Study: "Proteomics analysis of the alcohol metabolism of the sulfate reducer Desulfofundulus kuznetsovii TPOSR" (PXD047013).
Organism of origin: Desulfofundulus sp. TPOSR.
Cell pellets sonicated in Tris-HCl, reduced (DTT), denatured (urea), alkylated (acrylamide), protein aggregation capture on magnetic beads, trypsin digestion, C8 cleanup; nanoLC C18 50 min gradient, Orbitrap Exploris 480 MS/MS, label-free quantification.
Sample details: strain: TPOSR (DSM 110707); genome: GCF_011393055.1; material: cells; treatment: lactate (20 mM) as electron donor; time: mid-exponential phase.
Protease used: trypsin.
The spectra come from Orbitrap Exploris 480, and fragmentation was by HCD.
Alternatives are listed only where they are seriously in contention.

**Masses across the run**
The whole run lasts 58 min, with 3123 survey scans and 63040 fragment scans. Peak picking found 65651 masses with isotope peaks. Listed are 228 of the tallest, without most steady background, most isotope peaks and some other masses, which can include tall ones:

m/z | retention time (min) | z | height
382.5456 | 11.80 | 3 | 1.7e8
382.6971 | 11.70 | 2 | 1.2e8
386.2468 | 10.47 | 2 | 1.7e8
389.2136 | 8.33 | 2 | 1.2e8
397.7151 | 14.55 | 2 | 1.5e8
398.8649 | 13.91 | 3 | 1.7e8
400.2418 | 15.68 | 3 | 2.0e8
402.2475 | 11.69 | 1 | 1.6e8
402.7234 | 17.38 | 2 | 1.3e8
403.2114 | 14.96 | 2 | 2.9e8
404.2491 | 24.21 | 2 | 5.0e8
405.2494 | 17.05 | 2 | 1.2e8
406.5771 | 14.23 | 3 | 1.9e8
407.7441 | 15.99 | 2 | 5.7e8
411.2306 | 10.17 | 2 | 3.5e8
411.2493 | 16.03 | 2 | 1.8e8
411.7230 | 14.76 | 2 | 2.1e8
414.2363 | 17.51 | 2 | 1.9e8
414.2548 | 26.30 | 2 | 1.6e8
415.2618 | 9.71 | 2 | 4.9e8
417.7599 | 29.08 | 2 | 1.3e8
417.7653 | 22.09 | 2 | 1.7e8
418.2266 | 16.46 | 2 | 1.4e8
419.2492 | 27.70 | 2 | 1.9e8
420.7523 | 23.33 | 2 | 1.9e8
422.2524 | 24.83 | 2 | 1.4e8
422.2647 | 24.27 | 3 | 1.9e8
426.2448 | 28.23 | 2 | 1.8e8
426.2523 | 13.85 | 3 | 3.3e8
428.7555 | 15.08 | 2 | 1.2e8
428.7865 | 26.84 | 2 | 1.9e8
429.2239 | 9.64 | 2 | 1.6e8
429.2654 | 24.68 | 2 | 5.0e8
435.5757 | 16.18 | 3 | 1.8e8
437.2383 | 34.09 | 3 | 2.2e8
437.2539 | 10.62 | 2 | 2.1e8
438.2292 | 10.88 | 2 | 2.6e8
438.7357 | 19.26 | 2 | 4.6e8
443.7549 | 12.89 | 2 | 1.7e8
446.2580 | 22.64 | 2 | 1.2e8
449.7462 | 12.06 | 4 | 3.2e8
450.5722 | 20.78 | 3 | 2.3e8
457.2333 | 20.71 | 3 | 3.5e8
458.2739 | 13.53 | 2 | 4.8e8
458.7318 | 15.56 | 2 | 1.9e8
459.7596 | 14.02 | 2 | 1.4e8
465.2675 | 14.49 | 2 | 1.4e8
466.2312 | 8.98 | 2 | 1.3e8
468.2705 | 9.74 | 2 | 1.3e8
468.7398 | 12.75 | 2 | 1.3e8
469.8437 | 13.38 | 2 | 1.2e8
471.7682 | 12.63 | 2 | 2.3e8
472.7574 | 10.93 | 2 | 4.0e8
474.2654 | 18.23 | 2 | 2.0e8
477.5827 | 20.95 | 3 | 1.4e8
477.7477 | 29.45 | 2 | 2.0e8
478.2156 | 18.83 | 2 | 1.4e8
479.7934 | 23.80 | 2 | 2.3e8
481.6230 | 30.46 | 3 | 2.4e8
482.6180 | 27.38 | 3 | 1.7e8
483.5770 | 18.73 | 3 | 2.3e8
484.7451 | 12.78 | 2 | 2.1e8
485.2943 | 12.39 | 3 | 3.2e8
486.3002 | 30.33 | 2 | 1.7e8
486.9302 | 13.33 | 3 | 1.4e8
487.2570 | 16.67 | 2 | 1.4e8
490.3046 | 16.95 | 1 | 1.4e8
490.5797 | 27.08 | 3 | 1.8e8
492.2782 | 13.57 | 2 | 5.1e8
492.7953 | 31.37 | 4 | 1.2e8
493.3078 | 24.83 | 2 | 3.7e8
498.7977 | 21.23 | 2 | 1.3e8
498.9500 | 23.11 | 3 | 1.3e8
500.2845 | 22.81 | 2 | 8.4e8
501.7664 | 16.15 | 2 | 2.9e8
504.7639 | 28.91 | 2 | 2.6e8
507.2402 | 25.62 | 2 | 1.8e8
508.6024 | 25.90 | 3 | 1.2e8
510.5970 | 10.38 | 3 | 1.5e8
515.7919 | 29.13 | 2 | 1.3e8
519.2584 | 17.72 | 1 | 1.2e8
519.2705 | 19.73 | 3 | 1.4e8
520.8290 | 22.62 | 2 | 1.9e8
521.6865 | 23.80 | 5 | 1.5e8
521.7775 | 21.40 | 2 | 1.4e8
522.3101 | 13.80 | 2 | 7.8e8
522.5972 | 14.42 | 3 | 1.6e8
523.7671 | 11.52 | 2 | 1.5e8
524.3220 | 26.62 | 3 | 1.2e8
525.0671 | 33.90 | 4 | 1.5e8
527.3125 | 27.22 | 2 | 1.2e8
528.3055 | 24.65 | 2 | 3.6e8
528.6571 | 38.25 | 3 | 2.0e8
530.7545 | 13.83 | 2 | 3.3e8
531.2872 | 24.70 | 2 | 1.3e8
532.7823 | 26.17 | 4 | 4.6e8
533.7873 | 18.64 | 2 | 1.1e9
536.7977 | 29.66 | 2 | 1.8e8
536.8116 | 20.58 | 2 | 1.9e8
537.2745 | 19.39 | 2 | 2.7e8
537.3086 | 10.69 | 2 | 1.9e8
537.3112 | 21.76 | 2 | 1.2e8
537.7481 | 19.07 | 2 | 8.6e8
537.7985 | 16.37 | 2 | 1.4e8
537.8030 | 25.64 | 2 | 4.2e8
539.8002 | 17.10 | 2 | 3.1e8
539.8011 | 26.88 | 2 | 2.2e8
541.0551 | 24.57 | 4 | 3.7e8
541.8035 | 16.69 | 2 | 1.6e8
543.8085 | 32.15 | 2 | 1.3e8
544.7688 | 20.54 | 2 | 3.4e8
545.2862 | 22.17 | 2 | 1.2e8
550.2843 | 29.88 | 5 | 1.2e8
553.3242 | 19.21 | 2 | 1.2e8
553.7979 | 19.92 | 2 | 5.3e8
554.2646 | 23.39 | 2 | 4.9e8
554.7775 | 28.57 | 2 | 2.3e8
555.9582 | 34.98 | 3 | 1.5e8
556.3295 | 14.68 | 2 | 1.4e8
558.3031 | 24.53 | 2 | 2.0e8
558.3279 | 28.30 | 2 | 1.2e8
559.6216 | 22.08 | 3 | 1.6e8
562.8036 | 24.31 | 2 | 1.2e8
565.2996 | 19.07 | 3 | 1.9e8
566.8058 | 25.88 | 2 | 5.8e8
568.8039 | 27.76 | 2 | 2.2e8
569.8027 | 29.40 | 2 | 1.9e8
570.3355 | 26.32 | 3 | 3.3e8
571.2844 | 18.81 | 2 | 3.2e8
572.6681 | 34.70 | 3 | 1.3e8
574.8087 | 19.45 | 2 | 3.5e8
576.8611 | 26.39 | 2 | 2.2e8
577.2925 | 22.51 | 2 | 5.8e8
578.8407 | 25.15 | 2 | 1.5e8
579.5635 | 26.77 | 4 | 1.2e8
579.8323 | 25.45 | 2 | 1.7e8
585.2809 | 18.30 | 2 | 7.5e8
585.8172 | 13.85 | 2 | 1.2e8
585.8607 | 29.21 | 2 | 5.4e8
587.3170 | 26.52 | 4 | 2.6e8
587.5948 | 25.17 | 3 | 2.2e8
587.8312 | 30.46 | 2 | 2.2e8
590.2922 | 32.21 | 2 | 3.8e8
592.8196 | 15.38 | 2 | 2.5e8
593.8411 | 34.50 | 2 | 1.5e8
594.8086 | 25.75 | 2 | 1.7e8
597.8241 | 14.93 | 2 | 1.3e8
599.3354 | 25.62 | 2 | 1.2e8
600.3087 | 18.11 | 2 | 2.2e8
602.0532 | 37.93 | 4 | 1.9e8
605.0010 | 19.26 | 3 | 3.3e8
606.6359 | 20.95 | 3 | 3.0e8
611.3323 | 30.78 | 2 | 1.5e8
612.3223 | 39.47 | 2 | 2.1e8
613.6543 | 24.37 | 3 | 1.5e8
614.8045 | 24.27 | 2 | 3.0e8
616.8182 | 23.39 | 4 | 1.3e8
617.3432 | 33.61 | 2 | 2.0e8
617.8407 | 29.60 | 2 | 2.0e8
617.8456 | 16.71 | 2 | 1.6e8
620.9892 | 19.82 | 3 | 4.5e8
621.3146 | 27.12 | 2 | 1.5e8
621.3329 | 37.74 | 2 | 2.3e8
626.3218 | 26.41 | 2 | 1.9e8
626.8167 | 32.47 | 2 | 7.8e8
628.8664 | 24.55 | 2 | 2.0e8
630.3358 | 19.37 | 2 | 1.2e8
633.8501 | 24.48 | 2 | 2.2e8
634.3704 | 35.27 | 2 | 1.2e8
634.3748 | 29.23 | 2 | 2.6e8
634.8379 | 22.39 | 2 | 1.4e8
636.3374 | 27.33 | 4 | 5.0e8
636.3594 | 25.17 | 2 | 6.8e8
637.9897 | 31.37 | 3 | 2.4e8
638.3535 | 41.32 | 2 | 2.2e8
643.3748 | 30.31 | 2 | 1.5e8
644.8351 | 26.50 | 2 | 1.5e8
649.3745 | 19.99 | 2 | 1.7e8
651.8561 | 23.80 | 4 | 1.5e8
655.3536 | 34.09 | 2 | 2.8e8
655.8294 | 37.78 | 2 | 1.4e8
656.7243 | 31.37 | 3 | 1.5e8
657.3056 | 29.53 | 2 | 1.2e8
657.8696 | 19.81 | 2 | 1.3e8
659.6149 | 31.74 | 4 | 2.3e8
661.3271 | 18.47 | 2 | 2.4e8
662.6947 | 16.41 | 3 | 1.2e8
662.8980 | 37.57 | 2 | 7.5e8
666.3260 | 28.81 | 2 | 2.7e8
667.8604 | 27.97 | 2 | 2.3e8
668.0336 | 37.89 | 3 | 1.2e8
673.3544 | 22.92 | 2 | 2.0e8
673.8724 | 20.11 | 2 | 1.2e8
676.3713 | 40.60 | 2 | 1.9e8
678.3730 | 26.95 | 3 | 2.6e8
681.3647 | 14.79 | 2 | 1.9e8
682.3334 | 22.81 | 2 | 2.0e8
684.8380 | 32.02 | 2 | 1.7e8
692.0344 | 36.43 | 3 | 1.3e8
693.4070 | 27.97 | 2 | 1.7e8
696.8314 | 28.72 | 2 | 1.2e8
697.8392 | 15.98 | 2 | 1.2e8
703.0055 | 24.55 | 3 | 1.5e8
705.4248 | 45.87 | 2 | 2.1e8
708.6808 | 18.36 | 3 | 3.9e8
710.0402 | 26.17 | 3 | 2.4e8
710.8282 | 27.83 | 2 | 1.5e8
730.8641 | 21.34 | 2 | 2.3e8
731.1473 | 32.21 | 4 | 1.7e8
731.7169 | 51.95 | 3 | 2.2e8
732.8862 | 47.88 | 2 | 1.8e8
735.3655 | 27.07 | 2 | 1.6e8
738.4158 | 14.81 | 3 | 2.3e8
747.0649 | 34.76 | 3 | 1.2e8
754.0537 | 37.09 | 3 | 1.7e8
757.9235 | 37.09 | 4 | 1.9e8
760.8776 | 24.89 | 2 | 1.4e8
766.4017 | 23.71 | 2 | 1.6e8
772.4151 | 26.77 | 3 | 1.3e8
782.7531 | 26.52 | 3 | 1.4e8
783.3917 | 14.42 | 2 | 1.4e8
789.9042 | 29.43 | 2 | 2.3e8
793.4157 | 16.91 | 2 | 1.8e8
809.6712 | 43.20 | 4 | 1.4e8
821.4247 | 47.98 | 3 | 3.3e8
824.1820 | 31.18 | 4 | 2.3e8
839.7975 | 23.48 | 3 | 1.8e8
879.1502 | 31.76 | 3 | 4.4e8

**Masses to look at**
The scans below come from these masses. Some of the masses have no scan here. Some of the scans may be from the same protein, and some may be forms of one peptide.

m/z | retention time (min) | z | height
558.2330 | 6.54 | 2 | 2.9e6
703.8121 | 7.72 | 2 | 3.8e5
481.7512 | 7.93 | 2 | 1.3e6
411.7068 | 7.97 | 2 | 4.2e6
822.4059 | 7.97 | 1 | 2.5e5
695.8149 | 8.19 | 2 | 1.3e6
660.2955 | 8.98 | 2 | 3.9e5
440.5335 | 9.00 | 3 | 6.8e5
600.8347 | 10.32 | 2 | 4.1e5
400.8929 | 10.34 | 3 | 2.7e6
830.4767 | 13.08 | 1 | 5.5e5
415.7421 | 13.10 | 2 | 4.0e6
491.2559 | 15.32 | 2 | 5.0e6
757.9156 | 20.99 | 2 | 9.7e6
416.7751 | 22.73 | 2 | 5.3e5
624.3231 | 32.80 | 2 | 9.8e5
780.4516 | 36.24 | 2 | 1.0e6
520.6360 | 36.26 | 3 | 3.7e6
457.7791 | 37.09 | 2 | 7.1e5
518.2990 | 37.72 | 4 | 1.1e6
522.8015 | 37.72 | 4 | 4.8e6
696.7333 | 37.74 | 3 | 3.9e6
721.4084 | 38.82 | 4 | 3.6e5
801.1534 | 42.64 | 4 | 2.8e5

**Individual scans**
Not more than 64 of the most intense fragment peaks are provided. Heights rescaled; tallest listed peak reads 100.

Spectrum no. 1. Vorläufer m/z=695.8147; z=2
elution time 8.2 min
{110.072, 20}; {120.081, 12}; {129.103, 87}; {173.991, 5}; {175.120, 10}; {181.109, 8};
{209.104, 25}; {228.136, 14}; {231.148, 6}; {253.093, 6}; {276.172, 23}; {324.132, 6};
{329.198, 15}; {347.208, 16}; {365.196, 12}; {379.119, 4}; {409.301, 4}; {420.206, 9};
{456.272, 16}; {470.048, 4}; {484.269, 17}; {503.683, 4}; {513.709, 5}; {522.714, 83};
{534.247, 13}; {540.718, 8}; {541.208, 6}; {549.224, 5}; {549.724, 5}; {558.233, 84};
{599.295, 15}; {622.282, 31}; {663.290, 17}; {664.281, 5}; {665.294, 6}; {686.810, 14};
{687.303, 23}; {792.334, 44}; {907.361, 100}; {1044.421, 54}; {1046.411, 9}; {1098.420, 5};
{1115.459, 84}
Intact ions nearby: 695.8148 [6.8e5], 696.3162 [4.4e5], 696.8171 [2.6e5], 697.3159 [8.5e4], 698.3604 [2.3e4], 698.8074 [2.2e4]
Labelled peaks: 110.072 -> Imm-H; 120.081 -> Imm-F; 175.120 -> y1; 181.109 -> int AH-CO; 209.104 -> int AH; 253.093 -> int HD; 276.172 -> b2; 324.132 -> int AHD; 329.198 -> b3-H2O; 347.208 -> b3; 420.206 -> y3; 456.272 -> a4; 484.269 -> b4; 513.709 -> y8-H2O++; 522.714 -> y8++; 534.247 -> y4; 549.224 -> y9-H2O++; 549.724 -> y9-NH3++; 558.233 -> y9++; 599.295 -> b5; 622.282 -> y10++; 663.290 -> y5; 686.810 -> parent-H2O++; 687.303 -> parent-NH3++; 792.334 -> y6; 907.361 -> y7; 1044.421 -> y8; 1115.459 -> y9
Candidates, best first:
#1 FKAHDEENAC[Propionamide]R (99%)
From: Small ribosomal subunit protein uS17 (rpsQ, A0A1M6G8N6, Desulfofundulus thermosubterraneus)

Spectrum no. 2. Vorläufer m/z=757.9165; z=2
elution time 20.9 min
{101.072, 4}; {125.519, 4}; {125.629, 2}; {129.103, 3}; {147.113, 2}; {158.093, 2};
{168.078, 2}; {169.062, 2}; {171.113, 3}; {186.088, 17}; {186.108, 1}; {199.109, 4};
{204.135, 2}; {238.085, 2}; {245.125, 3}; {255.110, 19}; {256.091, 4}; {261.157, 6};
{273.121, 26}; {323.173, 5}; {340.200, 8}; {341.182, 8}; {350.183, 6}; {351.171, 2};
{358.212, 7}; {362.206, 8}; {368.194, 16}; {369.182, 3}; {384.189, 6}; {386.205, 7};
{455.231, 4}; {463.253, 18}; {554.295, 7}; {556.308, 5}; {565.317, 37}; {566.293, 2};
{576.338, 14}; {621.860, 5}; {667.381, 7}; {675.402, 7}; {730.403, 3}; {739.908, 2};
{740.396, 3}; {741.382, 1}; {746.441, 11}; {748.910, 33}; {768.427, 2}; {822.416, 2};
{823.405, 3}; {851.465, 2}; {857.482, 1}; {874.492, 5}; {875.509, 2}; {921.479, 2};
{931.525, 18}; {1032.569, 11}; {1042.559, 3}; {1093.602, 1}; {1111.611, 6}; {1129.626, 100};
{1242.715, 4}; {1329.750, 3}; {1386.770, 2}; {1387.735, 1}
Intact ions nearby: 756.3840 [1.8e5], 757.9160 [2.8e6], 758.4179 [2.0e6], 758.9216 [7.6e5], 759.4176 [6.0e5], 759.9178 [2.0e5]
Labelled peaks: 101.072 -> a1; 129.103 -> y1-H2O; 147.113 -> y1; 158.093 -> a2; 168.078 -> b2-H2O; 169.062 -> b2-NH3; 171.113 -> int AV; 186.088 -> b2; 199.109 -> int PT; 204.135 -> y2; 245.125 -> a3; 255.110 -> b3-H2O; 256.091 -> b3-NH3; 261.157 -> y3; 273.121 -> b3; 358.212 -> a4; 362.206 -> y4; 368.194 -> b4-H2O; 369.182 -> b4-NH3; 384.189 -> int PTGQ; 386.205 -> b4; 463.253 -> y5; 554.295 -> int PTGQAV; 556.308 -> y12-H2O++; 565.317 -> y12++; 566.293 -> b6-H2O; 576.338 -> y6; 621.860 -> y13++; 675.402 -> y7; 746.441 -> y8; 748.910 -> parent-H2O++; 822.416 -> b9-H2O; 823.405 -> b9-NH3; 857.482 -> y9-NH3; 921.479 -> b10-H2O; 931.525 -> y10; 1032.569 -> y11; 1111.611 -> y12-H2O; 1129.626 -> y12; 1242.715 -> y13; 1329.750 -> y14; 1386.770 -> y15
Candidates, best first:
#1 QGSLPTGQAVITTGGK (99%)
From: O-acetyl-ADP-ribose deacetylase (GFC01_14830, A0A6N7IUC8, Desulfofundulus thermobenzoicus)

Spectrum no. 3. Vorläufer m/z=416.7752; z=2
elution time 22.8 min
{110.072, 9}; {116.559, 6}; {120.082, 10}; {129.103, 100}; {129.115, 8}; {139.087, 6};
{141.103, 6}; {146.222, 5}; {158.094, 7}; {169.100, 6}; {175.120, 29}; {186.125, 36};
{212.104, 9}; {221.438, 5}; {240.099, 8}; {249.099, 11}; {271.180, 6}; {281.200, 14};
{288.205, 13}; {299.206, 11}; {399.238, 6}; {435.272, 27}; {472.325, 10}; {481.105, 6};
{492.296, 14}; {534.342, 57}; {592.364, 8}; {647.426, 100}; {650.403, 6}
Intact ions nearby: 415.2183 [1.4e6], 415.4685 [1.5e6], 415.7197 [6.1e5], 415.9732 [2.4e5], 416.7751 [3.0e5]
Labelled peaks: 120.082 -> Imm-F; 129.115 -> Imm-R; 158.094 -> y1-NH3; 175.120 -> y1; 281.200 -> b3-H2O; 299.206 -> b3; 435.272 -> y3; 534.342 -> y4
Candidates, best first:
#1 KVAVLFR (90%)
From: UDP-2,4-diacetamido-2,4, 6-trideoxy-beta-L-altropyranose hydrolase (pseG, A0A6N7IQJ0, Desulfofundulus thermobenzoicus)

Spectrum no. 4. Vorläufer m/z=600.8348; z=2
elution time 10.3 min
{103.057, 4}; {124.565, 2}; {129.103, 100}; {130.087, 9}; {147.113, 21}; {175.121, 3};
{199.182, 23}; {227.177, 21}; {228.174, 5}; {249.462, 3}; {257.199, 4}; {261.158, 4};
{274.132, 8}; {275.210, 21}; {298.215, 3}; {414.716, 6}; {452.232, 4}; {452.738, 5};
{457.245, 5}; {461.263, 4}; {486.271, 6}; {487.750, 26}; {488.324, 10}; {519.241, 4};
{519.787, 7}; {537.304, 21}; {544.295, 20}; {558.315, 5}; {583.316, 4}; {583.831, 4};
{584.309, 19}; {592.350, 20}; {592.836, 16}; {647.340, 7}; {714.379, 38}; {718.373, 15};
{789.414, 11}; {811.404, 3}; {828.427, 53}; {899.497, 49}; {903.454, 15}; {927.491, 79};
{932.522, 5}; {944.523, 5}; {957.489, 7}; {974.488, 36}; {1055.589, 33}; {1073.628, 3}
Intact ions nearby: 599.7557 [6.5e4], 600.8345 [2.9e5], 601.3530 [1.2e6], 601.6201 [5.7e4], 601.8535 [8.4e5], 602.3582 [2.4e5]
Labelled peaks: 129.103 -> y1-H2O; 130.087 -> y1-NH3; 147.113 -> y1; 199.182 -> a2; 227.177 -> b2; 261.158 -> y3; 298.215 -> b3; 452.232 -> y9++; 487.750 -> y10++; 519.241 -> y5; 537.304 -> b6-NH3; 544.295 -> y11++; 647.340 -> y6; 718.373 -> y7; 789.414 -> y8; 903.454 -> y9; 974.488 -> y10
Candidates, best first:
#1 ILANAAKEEGGK (99%)
From: Heterodisulfide reductase subunit B (SAMN02745219_03087, A0A1M6L8S5, Desulfofundulus thermosubterraneus)

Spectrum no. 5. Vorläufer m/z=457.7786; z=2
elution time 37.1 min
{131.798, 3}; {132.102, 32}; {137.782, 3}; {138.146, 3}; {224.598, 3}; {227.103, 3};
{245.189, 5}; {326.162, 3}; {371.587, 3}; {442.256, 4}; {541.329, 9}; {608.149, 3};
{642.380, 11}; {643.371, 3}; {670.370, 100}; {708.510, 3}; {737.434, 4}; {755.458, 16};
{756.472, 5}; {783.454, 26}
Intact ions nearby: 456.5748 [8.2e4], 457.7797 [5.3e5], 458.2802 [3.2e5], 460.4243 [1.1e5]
Labelled peaks: 132.102 -> y1; 245.189 -> y2; 326.162 -> b2-NH3; 442.256 -> b3; 541.329 -> b4; 642.380 -> a5; 670.370 -> b5; 755.458 -> a6; 783.454 -> b6
Candidates, best first:
#1 WRVVEIL (95%)
From: Small ribosomal subunit protein uS17 (rpsQ, A0A1M6G8N6, Desulfofundulus thermosubterraneus)

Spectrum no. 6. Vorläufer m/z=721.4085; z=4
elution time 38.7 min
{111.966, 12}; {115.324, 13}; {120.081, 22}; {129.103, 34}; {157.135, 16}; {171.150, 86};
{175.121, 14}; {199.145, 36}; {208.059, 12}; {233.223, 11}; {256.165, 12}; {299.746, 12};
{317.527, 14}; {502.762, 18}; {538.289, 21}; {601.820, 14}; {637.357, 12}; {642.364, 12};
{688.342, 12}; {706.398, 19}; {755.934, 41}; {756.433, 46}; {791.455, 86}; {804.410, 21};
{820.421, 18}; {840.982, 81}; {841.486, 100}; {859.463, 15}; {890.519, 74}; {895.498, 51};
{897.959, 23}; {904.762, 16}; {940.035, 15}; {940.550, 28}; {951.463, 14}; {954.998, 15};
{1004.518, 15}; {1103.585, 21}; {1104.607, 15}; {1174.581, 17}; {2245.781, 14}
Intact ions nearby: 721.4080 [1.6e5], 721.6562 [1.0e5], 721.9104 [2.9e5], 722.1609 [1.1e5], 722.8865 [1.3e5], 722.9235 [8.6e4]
Labelled peaks: 171.150 -> a2; 175.121 -> y1; 199.145 -> b2; 502.762 -> b9++; 642.364 -> b12-H2O++; 706.398 -> y11++; 755.934 -> y12++; 756.433 -> y12++ M+1; 791.455 -> y13++; 840.982 -> y14++; 841.486 -> y14++ M+1; 890.519 -> y15++; 895.498 -> y23+++; 1004.518 -> b9; 1103.585 -> b10
Candidates, best first:
#1 VVSDKMDKTVVVAVETLVRHPLYQR (90%)
From: Small ribosomal subunit protein uS17 (rpsQ, A0A1M6G8N6, Desulfofundulus thermosubterraneus)

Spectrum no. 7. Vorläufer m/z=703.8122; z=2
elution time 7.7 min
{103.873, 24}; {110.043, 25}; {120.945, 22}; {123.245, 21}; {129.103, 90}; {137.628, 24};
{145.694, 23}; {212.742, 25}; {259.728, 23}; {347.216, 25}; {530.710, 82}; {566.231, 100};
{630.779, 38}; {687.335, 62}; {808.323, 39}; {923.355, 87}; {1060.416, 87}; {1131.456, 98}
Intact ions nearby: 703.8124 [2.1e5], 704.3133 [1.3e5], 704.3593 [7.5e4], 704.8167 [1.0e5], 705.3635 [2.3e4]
Labelled peaks: 530.710 -> y8++; 566.231 -> y9++; 808.323 -> y6; 923.355 -> y7; 1060.416 -> y8; 1131.456 -> y9
Candidates, best first:
#1 FKAHDEENSC[Propionamide]R (90%)
From: a variant or close relative of Small ribosomal subunit protein uS17 (rpsQ, A0A1M6G8N6, Desulfofundulus thermosubterraneus)

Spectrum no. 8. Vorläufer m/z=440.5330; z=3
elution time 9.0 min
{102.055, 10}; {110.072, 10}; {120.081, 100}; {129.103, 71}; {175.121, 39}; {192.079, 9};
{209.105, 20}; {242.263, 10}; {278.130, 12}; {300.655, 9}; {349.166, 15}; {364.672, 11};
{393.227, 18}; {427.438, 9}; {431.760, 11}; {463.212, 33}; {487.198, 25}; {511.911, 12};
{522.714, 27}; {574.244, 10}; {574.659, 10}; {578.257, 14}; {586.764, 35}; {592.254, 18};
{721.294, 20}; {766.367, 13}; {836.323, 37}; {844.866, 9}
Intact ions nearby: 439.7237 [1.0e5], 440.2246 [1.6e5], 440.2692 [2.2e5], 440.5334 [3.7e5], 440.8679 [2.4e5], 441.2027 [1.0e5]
Compared with scan 1, this peptide measures about 71.04 Da lighter. Shared peaks include scan 1's y1. Shifted by that mass: that scan's y3 to 349.166, y4 to 463.212, y5 to 592.254, y6 to 721.294, y7 to 836.323.
Labelled peaks: 102.055 -> Imm-E; 110.072 -> Imm-H; 120.081 -> Imm-F; 175.121 -> y1; 209.105 -> int AH; 278.130 -> y2; 349.166 -> y3; 364.672 -> b6++; 463.212 -> y4; 487.198 -> y8++; 522.714 -> y9++; 574.244 -> y5-H2O; 578.257 -> y10-NH3++; 586.764 -> y10++; 592.254 -> y5; 721.294 -> y6; 836.323 -> y7
Candidates, best first:
#1 FKAHDEENACR (99%)
From: Small ribosomal subunit protein uS17 (rpsQ, A0A1M6G8N6, Desulfofundulus thermosubterraneus)

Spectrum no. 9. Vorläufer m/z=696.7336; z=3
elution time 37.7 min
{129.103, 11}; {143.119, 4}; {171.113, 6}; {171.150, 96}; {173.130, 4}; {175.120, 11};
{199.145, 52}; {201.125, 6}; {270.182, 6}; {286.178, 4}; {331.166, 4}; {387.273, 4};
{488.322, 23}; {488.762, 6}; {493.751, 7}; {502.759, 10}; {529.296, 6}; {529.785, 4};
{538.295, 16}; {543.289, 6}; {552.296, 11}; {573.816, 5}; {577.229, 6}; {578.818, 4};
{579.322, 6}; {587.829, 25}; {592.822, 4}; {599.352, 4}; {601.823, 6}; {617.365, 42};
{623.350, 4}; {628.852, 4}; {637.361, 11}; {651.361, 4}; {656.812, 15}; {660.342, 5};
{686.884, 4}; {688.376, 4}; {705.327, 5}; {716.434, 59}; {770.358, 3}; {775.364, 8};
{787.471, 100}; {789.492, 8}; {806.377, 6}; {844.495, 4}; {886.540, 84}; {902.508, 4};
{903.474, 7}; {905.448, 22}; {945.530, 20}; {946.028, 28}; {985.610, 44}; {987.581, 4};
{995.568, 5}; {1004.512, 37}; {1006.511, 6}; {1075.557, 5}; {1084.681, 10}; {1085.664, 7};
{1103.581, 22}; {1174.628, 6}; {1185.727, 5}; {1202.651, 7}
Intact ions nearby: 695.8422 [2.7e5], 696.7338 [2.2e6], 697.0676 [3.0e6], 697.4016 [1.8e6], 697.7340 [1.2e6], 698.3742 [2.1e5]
Against scan 6, the neutral mass is about 794.43 Da lighter. Shared peaks include scan 6's b2, b9, b9++, b10 and y1.
Labelled peaks: 143.119 -> int VA-CO; 171.113 -> int VA; 171.150 -> a2; 173.130 -> int TV-CO; 175.120 -> y1; 199.145 -> b2; 201.125 -> int TV; 270.182 -> int VVA; 286.178 -> b3; 331.166 -> int SDK; 387.273 -> y3; 488.322 -> y4; 493.751 -> b9-H2O++; 502.759 -> b9++; 529.296 -> b5; 543.289 -> b10-H2O++; 552.296 -> b10++; 592.822 -> b11-H2O++; 599.352 -> y5-H2O; 601.823 -> b11++; 617.365 -> y5; 651.361 -> b12++; 660.342 -> b6; 686.884 -> b13++; 716.434 -> y6; 775.364 -> b7; 787.471 -> y7; 844.495 -> y15++; 886.540 -> y8; 903.474 -> b8; 945.530 -> y17++; 946.028 -> y17++ M+1; 985.610 -> y9; 1004.512 -> b9; 1084.681 -> y10; 1103.581 -> b10; 1185.727 -> y11; 1202.651 -> b11
Candidates, best first:
#1 VVSDKMDKTVVVAVETLVR (99%)
From: Small ribosomal subunit protein uS17 (rpsQ, A0A1M6G8N6, Desulfofundulus thermosubterraneus)

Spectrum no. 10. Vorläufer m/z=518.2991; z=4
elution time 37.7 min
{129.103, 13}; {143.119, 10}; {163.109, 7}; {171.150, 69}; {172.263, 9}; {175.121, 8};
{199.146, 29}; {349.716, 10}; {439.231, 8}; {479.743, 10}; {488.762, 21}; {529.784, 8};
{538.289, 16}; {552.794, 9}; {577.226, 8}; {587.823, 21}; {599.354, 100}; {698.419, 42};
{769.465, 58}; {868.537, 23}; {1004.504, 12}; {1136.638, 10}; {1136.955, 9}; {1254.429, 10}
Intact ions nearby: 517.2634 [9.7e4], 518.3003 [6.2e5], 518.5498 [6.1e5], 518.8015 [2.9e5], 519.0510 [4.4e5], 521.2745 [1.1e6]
Labelled peaks: 171.150 -> a2; 175.121 -> y1; 199.146 -> b2; 349.716 -> y6++; 599.354 -> y5; 698.419 -> y6; 769.465 -> y7; 868.537 -> y8; 1004.504 -> b9
Candidates, best first:
#1 VVSDKMDKTVVVAVET[Dehydrated]LVR (25%)
#2 VVSDKMDKTVVVAVE[Dehydrated]TLVR (15%)
From: Small ribosomal subunit protein uS17 (rpsQ, A0A1M6G8N6, Desulfofundulus thermosubterraneus), if the peptide is right

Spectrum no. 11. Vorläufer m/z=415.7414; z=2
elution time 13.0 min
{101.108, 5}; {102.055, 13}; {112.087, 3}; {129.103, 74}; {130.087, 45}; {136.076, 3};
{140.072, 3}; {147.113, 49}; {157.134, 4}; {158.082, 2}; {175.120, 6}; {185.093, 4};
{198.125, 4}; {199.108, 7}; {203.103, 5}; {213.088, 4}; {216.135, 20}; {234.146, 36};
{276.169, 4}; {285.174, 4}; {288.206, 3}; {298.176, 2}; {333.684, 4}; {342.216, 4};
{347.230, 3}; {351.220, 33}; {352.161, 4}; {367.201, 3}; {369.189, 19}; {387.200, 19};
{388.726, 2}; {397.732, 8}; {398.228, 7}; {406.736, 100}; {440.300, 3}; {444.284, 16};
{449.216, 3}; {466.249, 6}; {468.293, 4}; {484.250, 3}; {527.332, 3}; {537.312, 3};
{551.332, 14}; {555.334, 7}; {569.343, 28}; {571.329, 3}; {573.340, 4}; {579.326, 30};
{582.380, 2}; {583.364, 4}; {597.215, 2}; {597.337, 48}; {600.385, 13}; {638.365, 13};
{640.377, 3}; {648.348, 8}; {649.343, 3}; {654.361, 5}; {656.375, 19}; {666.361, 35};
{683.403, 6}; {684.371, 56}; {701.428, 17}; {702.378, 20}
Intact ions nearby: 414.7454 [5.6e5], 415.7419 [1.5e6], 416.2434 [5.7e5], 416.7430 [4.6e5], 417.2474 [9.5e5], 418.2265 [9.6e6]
Labelled peaks: 101.108 -> Imm-K; 102.055 -> a1; 112.087 -> Imm-R-NH3; 129.103 -> y1-H2O; 130.087 -> y1-NH3; 147.113 -> y1; 203.103 -> a2; 213.088 -> b2-H2O; 216.135 -> y2-H2O; 234.146 -> y2; 298.176 -> int PLS; 333.684 -> b6-H2O++; 342.216 -> y6-H2O++; 347.230 -> y3; 351.220 -> y6++; 369.189 -> b3-H2O; 387.200 -> b3; 406.736 -> parent-H2O++; 444.284 -> y4; 468.293 -> int TRPL; 484.250 -> b4; 569.343 -> a5; 579.326 -> b5-H2O; 582.380 -> y5-H2O; 583.364 -> y5-NH3; 597.337 -> b5; 600.385 -> y5; 656.375 -> a6; 666.361 -> b6-H2O; 684.371 -> b6; 701.428 -> y6
Candidates, best first:
#1 ETRPLSK (99%)
From: Small ribosomal subunit protein uS17 (rpsQ, A0A1M6G8N6, Desulfofundulus thermosubterraneus)

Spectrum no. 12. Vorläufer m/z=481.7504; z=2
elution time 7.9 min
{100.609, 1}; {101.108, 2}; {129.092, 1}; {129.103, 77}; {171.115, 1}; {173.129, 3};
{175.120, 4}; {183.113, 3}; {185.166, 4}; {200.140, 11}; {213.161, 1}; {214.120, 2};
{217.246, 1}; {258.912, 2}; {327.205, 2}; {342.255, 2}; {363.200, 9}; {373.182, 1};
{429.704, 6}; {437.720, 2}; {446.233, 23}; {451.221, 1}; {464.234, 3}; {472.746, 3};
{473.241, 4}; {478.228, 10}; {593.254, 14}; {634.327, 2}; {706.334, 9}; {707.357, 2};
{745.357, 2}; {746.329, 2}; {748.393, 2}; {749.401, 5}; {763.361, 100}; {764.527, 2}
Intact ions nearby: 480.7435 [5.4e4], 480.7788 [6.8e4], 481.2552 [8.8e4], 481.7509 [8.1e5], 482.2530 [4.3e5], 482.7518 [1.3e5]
Labelled peaks: 101.108 -> Imm-K; 171.115 -> int GL; 175.120 -> y1; 183.113 -> b2-NH3; 200.140 -> b2; 363.200 -> y3; 373.182 -> y7-H2O++; 437.720 -> y8-NH3++; 446.233 -> y8++; 472.746 -> parent-H2O++; 473.241 -> parent-NH3++; 478.228 -> y4; 593.254 -> y5; 706.334 -> y6; 745.357 -> y7-H2O; 746.329 -> y7-NH3; 763.361 -> y7
Candidates, best first:
#1 AKGLDDSTR (99%)
From: Heterodisulfide reductase subunit B (SAMN02745219_03087, A0A1M6L8S5, Desulfofundulus thermosubterraneus)

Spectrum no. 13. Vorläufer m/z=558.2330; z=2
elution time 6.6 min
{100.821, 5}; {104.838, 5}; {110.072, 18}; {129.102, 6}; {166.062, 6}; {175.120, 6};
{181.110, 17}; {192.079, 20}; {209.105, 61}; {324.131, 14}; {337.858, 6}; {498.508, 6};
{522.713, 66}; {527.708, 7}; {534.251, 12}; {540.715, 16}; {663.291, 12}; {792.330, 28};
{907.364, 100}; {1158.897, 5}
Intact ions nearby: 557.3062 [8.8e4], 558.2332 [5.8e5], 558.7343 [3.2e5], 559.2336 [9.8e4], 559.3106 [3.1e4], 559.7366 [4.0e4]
Relative to scan 1, the neutral mass is about 275.16 Da lighter. Recurring here: that scan's y1, y4, y5, y6, y7 and y8++. Moved by the same mass: that scan's b4 to 209.105 (b2 here), b5 to 324.131 (b3 here).
Labelled peaks: 110.072 -> Imm-H; 175.120 -> y1; 181.110 -> a2; 209.105 -> b2; 324.131 -> b3; 522.713 -> y8++; 534.251 -> y4; 663.291 -> y5; 792.330 -> y6; 907.364 -> y7
Candidates, best first:
#1 AHDEENAC[Propionamide]R (99%)
From: Small ribosomal subunit protein uS17 (rpsQ, A0A1M6G8N6, Desulfofundulus thermosubterraneus)

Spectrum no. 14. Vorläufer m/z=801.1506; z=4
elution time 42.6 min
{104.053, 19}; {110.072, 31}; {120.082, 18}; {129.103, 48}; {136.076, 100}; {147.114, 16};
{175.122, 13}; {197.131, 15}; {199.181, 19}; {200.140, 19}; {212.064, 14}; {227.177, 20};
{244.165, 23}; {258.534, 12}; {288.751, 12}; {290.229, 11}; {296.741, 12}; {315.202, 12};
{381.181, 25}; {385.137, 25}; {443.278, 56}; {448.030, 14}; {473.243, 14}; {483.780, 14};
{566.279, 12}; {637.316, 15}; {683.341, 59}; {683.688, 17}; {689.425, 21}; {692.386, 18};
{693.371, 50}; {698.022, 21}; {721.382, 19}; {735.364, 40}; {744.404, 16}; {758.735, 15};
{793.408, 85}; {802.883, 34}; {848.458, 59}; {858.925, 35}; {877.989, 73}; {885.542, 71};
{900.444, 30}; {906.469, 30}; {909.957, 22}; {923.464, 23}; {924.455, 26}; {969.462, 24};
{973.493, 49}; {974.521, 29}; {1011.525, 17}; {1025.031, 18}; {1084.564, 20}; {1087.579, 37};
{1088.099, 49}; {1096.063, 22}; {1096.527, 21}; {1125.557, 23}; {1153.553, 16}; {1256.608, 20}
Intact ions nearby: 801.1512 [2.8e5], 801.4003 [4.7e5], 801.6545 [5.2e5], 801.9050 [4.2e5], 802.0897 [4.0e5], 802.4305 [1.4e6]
Labelled peaks: 104.053 -> Imm-M; 110.072 -> Imm-H; 129.103 -> y1-H2O; 136.076 -> Imm-Y; 147.114 -> y1; 473.243 -> b4; 721.382 -> y13-H2O++; 735.364 -> b6; 793.408 -> y7; 848.458 -> b7; 858.925 -> y15++; 924.455 -> y8; 973.493 -> y17++; 1011.525 -> b8; 1125.557 -> b9; 1256.608 -> b10
Candidates, best first:
#1 KDQTYVLYNMTQEQLAHTLMPLGDYTK (90%)
From: tRNA-specific 2-thiouridylase MnmA (mnmA, A0A1M6IDB0, Desulfofundulus thermosubterraneus)

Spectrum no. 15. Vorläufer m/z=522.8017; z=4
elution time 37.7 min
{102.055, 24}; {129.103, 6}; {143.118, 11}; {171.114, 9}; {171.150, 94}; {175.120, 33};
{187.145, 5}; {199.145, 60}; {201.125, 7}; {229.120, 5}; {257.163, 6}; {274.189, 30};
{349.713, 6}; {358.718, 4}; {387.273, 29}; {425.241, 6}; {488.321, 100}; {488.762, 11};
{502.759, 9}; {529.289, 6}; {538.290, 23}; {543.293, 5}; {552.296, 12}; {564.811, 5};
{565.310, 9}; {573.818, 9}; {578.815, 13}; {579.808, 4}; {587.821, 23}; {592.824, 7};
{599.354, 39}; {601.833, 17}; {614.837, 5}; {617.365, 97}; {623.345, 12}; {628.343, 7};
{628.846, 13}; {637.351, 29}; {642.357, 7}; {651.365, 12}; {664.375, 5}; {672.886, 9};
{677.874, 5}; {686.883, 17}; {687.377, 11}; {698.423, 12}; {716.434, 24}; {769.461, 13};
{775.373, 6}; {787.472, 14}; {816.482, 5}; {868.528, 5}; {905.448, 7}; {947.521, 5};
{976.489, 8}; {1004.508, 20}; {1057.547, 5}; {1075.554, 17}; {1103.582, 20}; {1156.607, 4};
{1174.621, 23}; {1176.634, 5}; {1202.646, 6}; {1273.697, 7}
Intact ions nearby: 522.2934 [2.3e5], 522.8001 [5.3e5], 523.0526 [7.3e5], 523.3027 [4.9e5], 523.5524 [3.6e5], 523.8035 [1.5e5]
The same neutral mass as scan 9, at another charge and at about the same time. Shared peaks include scan 9's b12++, b13++, y1, y3, y4, y5, y6 and y7.
Labelled peaks: 102.055 -> Imm-E; 143.118 -> int VA-CO; 171.114 -> int VA; 171.150 -> a2; 175.120 -> y1; 199.145 -> b2; 201.125 -> int TV; 229.120 -> int VE; 257.163 -> y2-NH3; 274.189 -> y2; 349.713 -> y6-H2O++; 358.718 -> y6++; 387.273 -> y3; 488.321 -> y4; 502.759 -> b9++; 543.293 -> b10-H2O++; 552.296 -> b10++; 592.824 -> b11-H2O++; 599.354 -> y5-H2O; 601.833 -> b11++; 617.365 -> y5; 642.357 -> b12-H2O++; 651.365 -> b12++; 677.874 -> b13-H2O++; 686.883 -> b13++; 698.423 -> y6-H2O; 716.434 -> y6; 769.461 -> y7-H2O; 775.373 -> b7; 787.472 -> y7; 868.528 -> y8-H2O; 1004.508 -> b9; 1103.582 -> b10; 1202.646 -> b11
Candidates, best first:
#1 VVSDKMDKTVVVAVETLVR (99%)
From: Small ribosomal subunit protein uS17 (rpsQ, A0A1M6G8N6, Desulfofundulus thermosubterraneus)

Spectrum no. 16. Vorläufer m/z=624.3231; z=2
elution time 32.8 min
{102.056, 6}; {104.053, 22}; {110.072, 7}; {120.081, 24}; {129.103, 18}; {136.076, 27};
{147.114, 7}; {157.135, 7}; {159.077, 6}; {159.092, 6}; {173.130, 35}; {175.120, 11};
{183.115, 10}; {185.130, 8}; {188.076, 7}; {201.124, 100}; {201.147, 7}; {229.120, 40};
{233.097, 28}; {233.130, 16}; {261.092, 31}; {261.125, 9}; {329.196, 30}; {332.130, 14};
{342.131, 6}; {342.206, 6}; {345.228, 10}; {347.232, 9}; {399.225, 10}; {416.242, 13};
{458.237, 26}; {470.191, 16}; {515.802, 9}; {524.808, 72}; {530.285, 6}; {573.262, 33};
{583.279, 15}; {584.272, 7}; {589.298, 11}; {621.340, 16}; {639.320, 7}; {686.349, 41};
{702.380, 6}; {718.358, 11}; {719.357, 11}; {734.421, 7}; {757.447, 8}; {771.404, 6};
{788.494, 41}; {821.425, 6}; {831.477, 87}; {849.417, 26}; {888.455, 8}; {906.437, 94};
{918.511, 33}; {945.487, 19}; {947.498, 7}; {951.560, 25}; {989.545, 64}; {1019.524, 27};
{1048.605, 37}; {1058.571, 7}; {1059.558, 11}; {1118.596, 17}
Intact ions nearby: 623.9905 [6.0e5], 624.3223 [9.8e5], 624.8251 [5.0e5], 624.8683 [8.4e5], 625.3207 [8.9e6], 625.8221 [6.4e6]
Labelled peaks: 102.056 -> Imm-E; 136.076 -> Imm-Y; 175.120 -> y1; 201.124 -> a2; 229.120 -> b2; 329.196 -> y3; 342.131 -> int DEP; 342.206 -> b3; 399.225 -> b4; 458.237 -> y4; 573.262 -> y5; 686.349 -> y6; 849.417 -> y7; 906.437 -> y8; 1019.524 -> y9
Candidates, best first:
#1 DIIGYLDEPGR (99%)
From: DNA mismatch repair protein MutL (mutL, A0A1M6BMI6, Desulfofundulus thermosubterraneus)

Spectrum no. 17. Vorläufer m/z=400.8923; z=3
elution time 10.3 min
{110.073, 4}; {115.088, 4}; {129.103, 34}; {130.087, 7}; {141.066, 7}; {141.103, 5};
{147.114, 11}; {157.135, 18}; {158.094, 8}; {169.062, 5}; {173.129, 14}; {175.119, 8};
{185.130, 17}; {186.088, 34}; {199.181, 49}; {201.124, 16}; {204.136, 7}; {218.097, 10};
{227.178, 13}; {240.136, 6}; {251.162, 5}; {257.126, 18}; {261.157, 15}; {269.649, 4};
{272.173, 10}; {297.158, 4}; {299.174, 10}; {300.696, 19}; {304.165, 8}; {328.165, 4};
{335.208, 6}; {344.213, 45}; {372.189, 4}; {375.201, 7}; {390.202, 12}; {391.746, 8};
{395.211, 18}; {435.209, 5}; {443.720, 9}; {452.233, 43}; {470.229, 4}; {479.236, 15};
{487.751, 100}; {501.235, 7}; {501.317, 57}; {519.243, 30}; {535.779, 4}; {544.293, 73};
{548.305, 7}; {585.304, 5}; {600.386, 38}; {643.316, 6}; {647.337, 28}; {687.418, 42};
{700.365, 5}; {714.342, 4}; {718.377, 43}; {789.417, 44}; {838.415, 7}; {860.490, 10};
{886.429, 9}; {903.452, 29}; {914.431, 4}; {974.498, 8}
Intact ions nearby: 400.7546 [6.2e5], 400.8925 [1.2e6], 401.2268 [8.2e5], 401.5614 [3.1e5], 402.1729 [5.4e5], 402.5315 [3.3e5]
Same neutral mass as scan 4, at another charge and at about the same time. The peaks in common include scan 4's y6, y7, y8, y9, y9++, y10, y10++ and y11++.
Labelled peaks: 129.103 -> y1-H2O; 130.087 -> y1-NH3; 147.114 -> y1; 157.135 -> int LA-CO; 158.094 -> int AN-CO; 185.130 -> int LA; 186.088 -> int AN; 199.181 -> a2; 204.136 -> y2; 227.178 -> b2; 257.126 -> int ANA; 261.157 -> y3; 299.174 -> int LAN; 328.165 -> int ANAA; 372.189 -> y4-H2O; 390.202 -> y4; 395.211 -> y8++; 443.720 -> y9-NH3++; 452.233 -> y9++; 479.236 -> y10-NH3++; 487.751 -> y10++; 501.235 -> y5-H2O; 519.243 -> y5; 535.779 -> y11-NH3++; 544.293 -> y11++; 647.337 -> y6; 700.365 -> y7-H2O; 718.377 -> y7; 789.417 -> y8; 886.429 -> y9-NH3; 903.452 -> y9; 974.498 -> y10
Candidates, best first:
#1 ILANAAKEEGGK (99%)
From: Heterodisulfide reductase subunit B (SAMN02745219_03087, A0A1M6L8S5, Desulfofundulus thermosubterraneus)

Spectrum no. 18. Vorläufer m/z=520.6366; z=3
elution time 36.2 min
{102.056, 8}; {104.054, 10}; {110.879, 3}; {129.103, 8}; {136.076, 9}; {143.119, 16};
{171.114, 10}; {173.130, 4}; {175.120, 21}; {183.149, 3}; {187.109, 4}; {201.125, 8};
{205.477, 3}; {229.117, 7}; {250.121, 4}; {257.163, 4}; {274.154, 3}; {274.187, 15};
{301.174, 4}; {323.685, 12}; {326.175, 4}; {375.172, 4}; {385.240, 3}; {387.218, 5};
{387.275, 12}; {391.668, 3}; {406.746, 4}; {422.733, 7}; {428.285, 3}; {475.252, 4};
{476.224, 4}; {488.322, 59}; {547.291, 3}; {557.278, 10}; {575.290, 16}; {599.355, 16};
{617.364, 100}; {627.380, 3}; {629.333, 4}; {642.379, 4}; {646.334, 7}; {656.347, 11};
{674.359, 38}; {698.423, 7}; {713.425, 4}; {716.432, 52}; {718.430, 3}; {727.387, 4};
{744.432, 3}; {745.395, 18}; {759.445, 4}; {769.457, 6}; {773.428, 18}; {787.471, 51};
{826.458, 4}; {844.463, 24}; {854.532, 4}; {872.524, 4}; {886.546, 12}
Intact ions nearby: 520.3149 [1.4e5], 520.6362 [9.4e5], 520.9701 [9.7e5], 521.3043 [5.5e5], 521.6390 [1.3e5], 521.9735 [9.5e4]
Compared with scan 15, this peptide measures about 528.29 Da lighter. The peaks in common include scan 15's y1, y2, y3, y4, y5, y6 and y7. Moved by the same mass, divided by the ion's charge: scan 15's b9 to 476.224 (b4 here), b10 to 575.290 (b5 here), b11 to 674.359 (b6 here), b12++ to 387.218 (b7++ here), b13++ to 422.733 (b8++ here).
Labelled peaks: 102.056 -> Imm-E; 104.054 -> Imm-M; 143.119 -> int VA-CO; 171.114 -> int VA; 173.130 -> int TV-CO; 175.120 -> y1; 201.125 -> int TV; 229.117 -> int VE; 257.163 -> y2-NH3; 274.187 -> y2; 375.172 -> b3; 387.218 -> b7++; 387.275 -> y3; 422.733 -> b8++; 476.224 -> b4; 488.322 -> y4; 547.291 -> a5; 557.278 -> b5-H2O; 575.290 -> b5; 599.355 -> y5-H2O; 617.364 -> y5; 656.347 -> b6-H2O; 674.359 -> b6; 698.423 -> y6-H2O; 716.432 -> y6; 769.457 -> y7-H2O; 773.428 -> b7; 787.471 -> y7; 826.458 -> b8-H2O; 844.463 -> b8; 886.546 -> y8
Candidates, best first:
#1 MDKTVVVAVETLVR (99%)
From: Small ribosomal subunit protein uS17 (rpsQ, A0A1M6G8N6, Desulfofundulus thermosubterraneus)

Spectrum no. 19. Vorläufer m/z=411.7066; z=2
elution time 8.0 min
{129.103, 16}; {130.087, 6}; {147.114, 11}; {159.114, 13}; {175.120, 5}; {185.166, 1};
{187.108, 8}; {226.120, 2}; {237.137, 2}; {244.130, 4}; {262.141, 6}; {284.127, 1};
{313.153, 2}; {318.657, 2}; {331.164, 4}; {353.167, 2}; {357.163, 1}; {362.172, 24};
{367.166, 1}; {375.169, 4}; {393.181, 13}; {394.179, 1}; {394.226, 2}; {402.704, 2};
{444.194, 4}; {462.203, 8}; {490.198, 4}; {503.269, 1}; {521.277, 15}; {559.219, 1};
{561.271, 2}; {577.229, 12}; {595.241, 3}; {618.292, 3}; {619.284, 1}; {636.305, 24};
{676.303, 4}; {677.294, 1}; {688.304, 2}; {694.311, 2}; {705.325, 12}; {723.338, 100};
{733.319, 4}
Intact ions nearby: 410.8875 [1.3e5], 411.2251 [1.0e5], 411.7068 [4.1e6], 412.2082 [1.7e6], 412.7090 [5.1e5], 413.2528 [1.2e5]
Labelled peaks: 129.103 -> y1-H2O; 130.087 -> y1-NH3; 147.114 -> y1; 159.114 -> a2; 187.108 -> b2; 244.130 -> y2-H2O; 262.141 -> y2; 284.127 -> b3-H2O; 313.153 -> int SDK-H2O; 318.657 -> y5++; 331.164 -> int SDK; 353.167 -> y6-H2O++; 362.172 -> y6++; 375.169 -> y3-H2O; 393.181 -> y3; 402.704 -> parent-H2O++; 462.203 -> int SDKM; 490.198 -> int DKMD; 503.269 -> y4-H2O; 521.277 -> y4; 561.271 -> b5; 618.292 -> y5-H2O; 619.284 -> y5-NH3; 636.305 -> y5; 676.303 -> b6; 705.325 -> y6-H2O; 723.338 -> y6
Candidates, best first:
#1 VSDKMDK (99%)
From: Small ribosomal subunit protein uS17 (rpsQ, A0A1M6G8N6, Desulfofundulus thermosubterraneus)

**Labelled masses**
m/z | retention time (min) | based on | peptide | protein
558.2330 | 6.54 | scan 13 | AHDEENAC[Propionamide]R | rpsQ
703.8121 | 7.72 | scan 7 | FKAHDEENSC[Propionamide]R | a variant or close relative of rpsQ
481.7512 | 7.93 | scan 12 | AKGLDDSTR | Heterodisulfide reductase subunit B (A0A1M6L8S5)
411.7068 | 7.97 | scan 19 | VSDKMDK | rpsQ
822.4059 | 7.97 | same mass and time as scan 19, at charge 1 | VSDKMDK | rpsQ
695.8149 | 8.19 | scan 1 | FKAHDEENAC[Propionamide]R | rpsQ
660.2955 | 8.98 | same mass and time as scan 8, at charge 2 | FKAHDEENACR | rpsQ
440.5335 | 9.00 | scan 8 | FKAHDEENACR | rpsQ
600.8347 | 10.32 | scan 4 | ILANAAKEEGGK | Heterodisulfide reductase subunit B (A0A1M6L8S5)
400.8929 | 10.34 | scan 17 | ILANAAKEEGGK | Heterodisulfide reductase subunit B (A0A1M6L8S5)
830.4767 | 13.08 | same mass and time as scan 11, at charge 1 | ETRPLSK | rpsQ
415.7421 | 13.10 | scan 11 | ETRPLSK | rpsQ
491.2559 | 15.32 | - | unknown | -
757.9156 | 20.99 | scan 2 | QGSLPTGQAVITTGGK | O-acetyl-ADP-ribose deacetylase (A0A6N7IUC8)
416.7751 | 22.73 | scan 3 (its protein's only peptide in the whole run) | KVAVLFR | pseG (rests on one peptide)
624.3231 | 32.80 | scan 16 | DIIGYLDEPGR | mutL
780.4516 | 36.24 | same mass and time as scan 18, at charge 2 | MDKTVVVAVETLVR | rpsQ
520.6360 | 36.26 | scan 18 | MDKTVVVAVETLVR | rpsQ
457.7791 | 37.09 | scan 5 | WRVVEIL | rpsQ
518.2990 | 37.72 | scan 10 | VVSDKMDKTVVVAVET[Dehydrated]LVR (only a guess) | rpsQ, if the peptide is right
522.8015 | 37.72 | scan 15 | VVSDKMDKTVVVAVETLVR | rpsQ
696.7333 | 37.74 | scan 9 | VVSDKMDKTVVVAVETLVR | rpsQ
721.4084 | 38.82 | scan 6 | VVSDKMDKTVVVAVETLVRHPLYQR | rpsQ
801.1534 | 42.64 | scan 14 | KDQTYVLYNMTQEQLAHTLMPLGDYTK | mnmA

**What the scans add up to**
- Scans 1, 5, 6, 7, 8, 9, 11, 13, 15, 18 and 19: 9 peptides of Small ribosomal subunit protein uS17 (rpsQ, A0A1M6G8N6, Desulfofundulus thermosubterraneus) or of its close relatives. Scan 10 may belong here too.
- Scans 4, 12 and 17: 2 peptides of Heterodisulfide reductase subunit B (SAMN02745219_03087, A0A1M6L8S5, Desulfofundulus thermosubterraneus). These scans cover residues 15-23 and 62-73 of its 287 residues.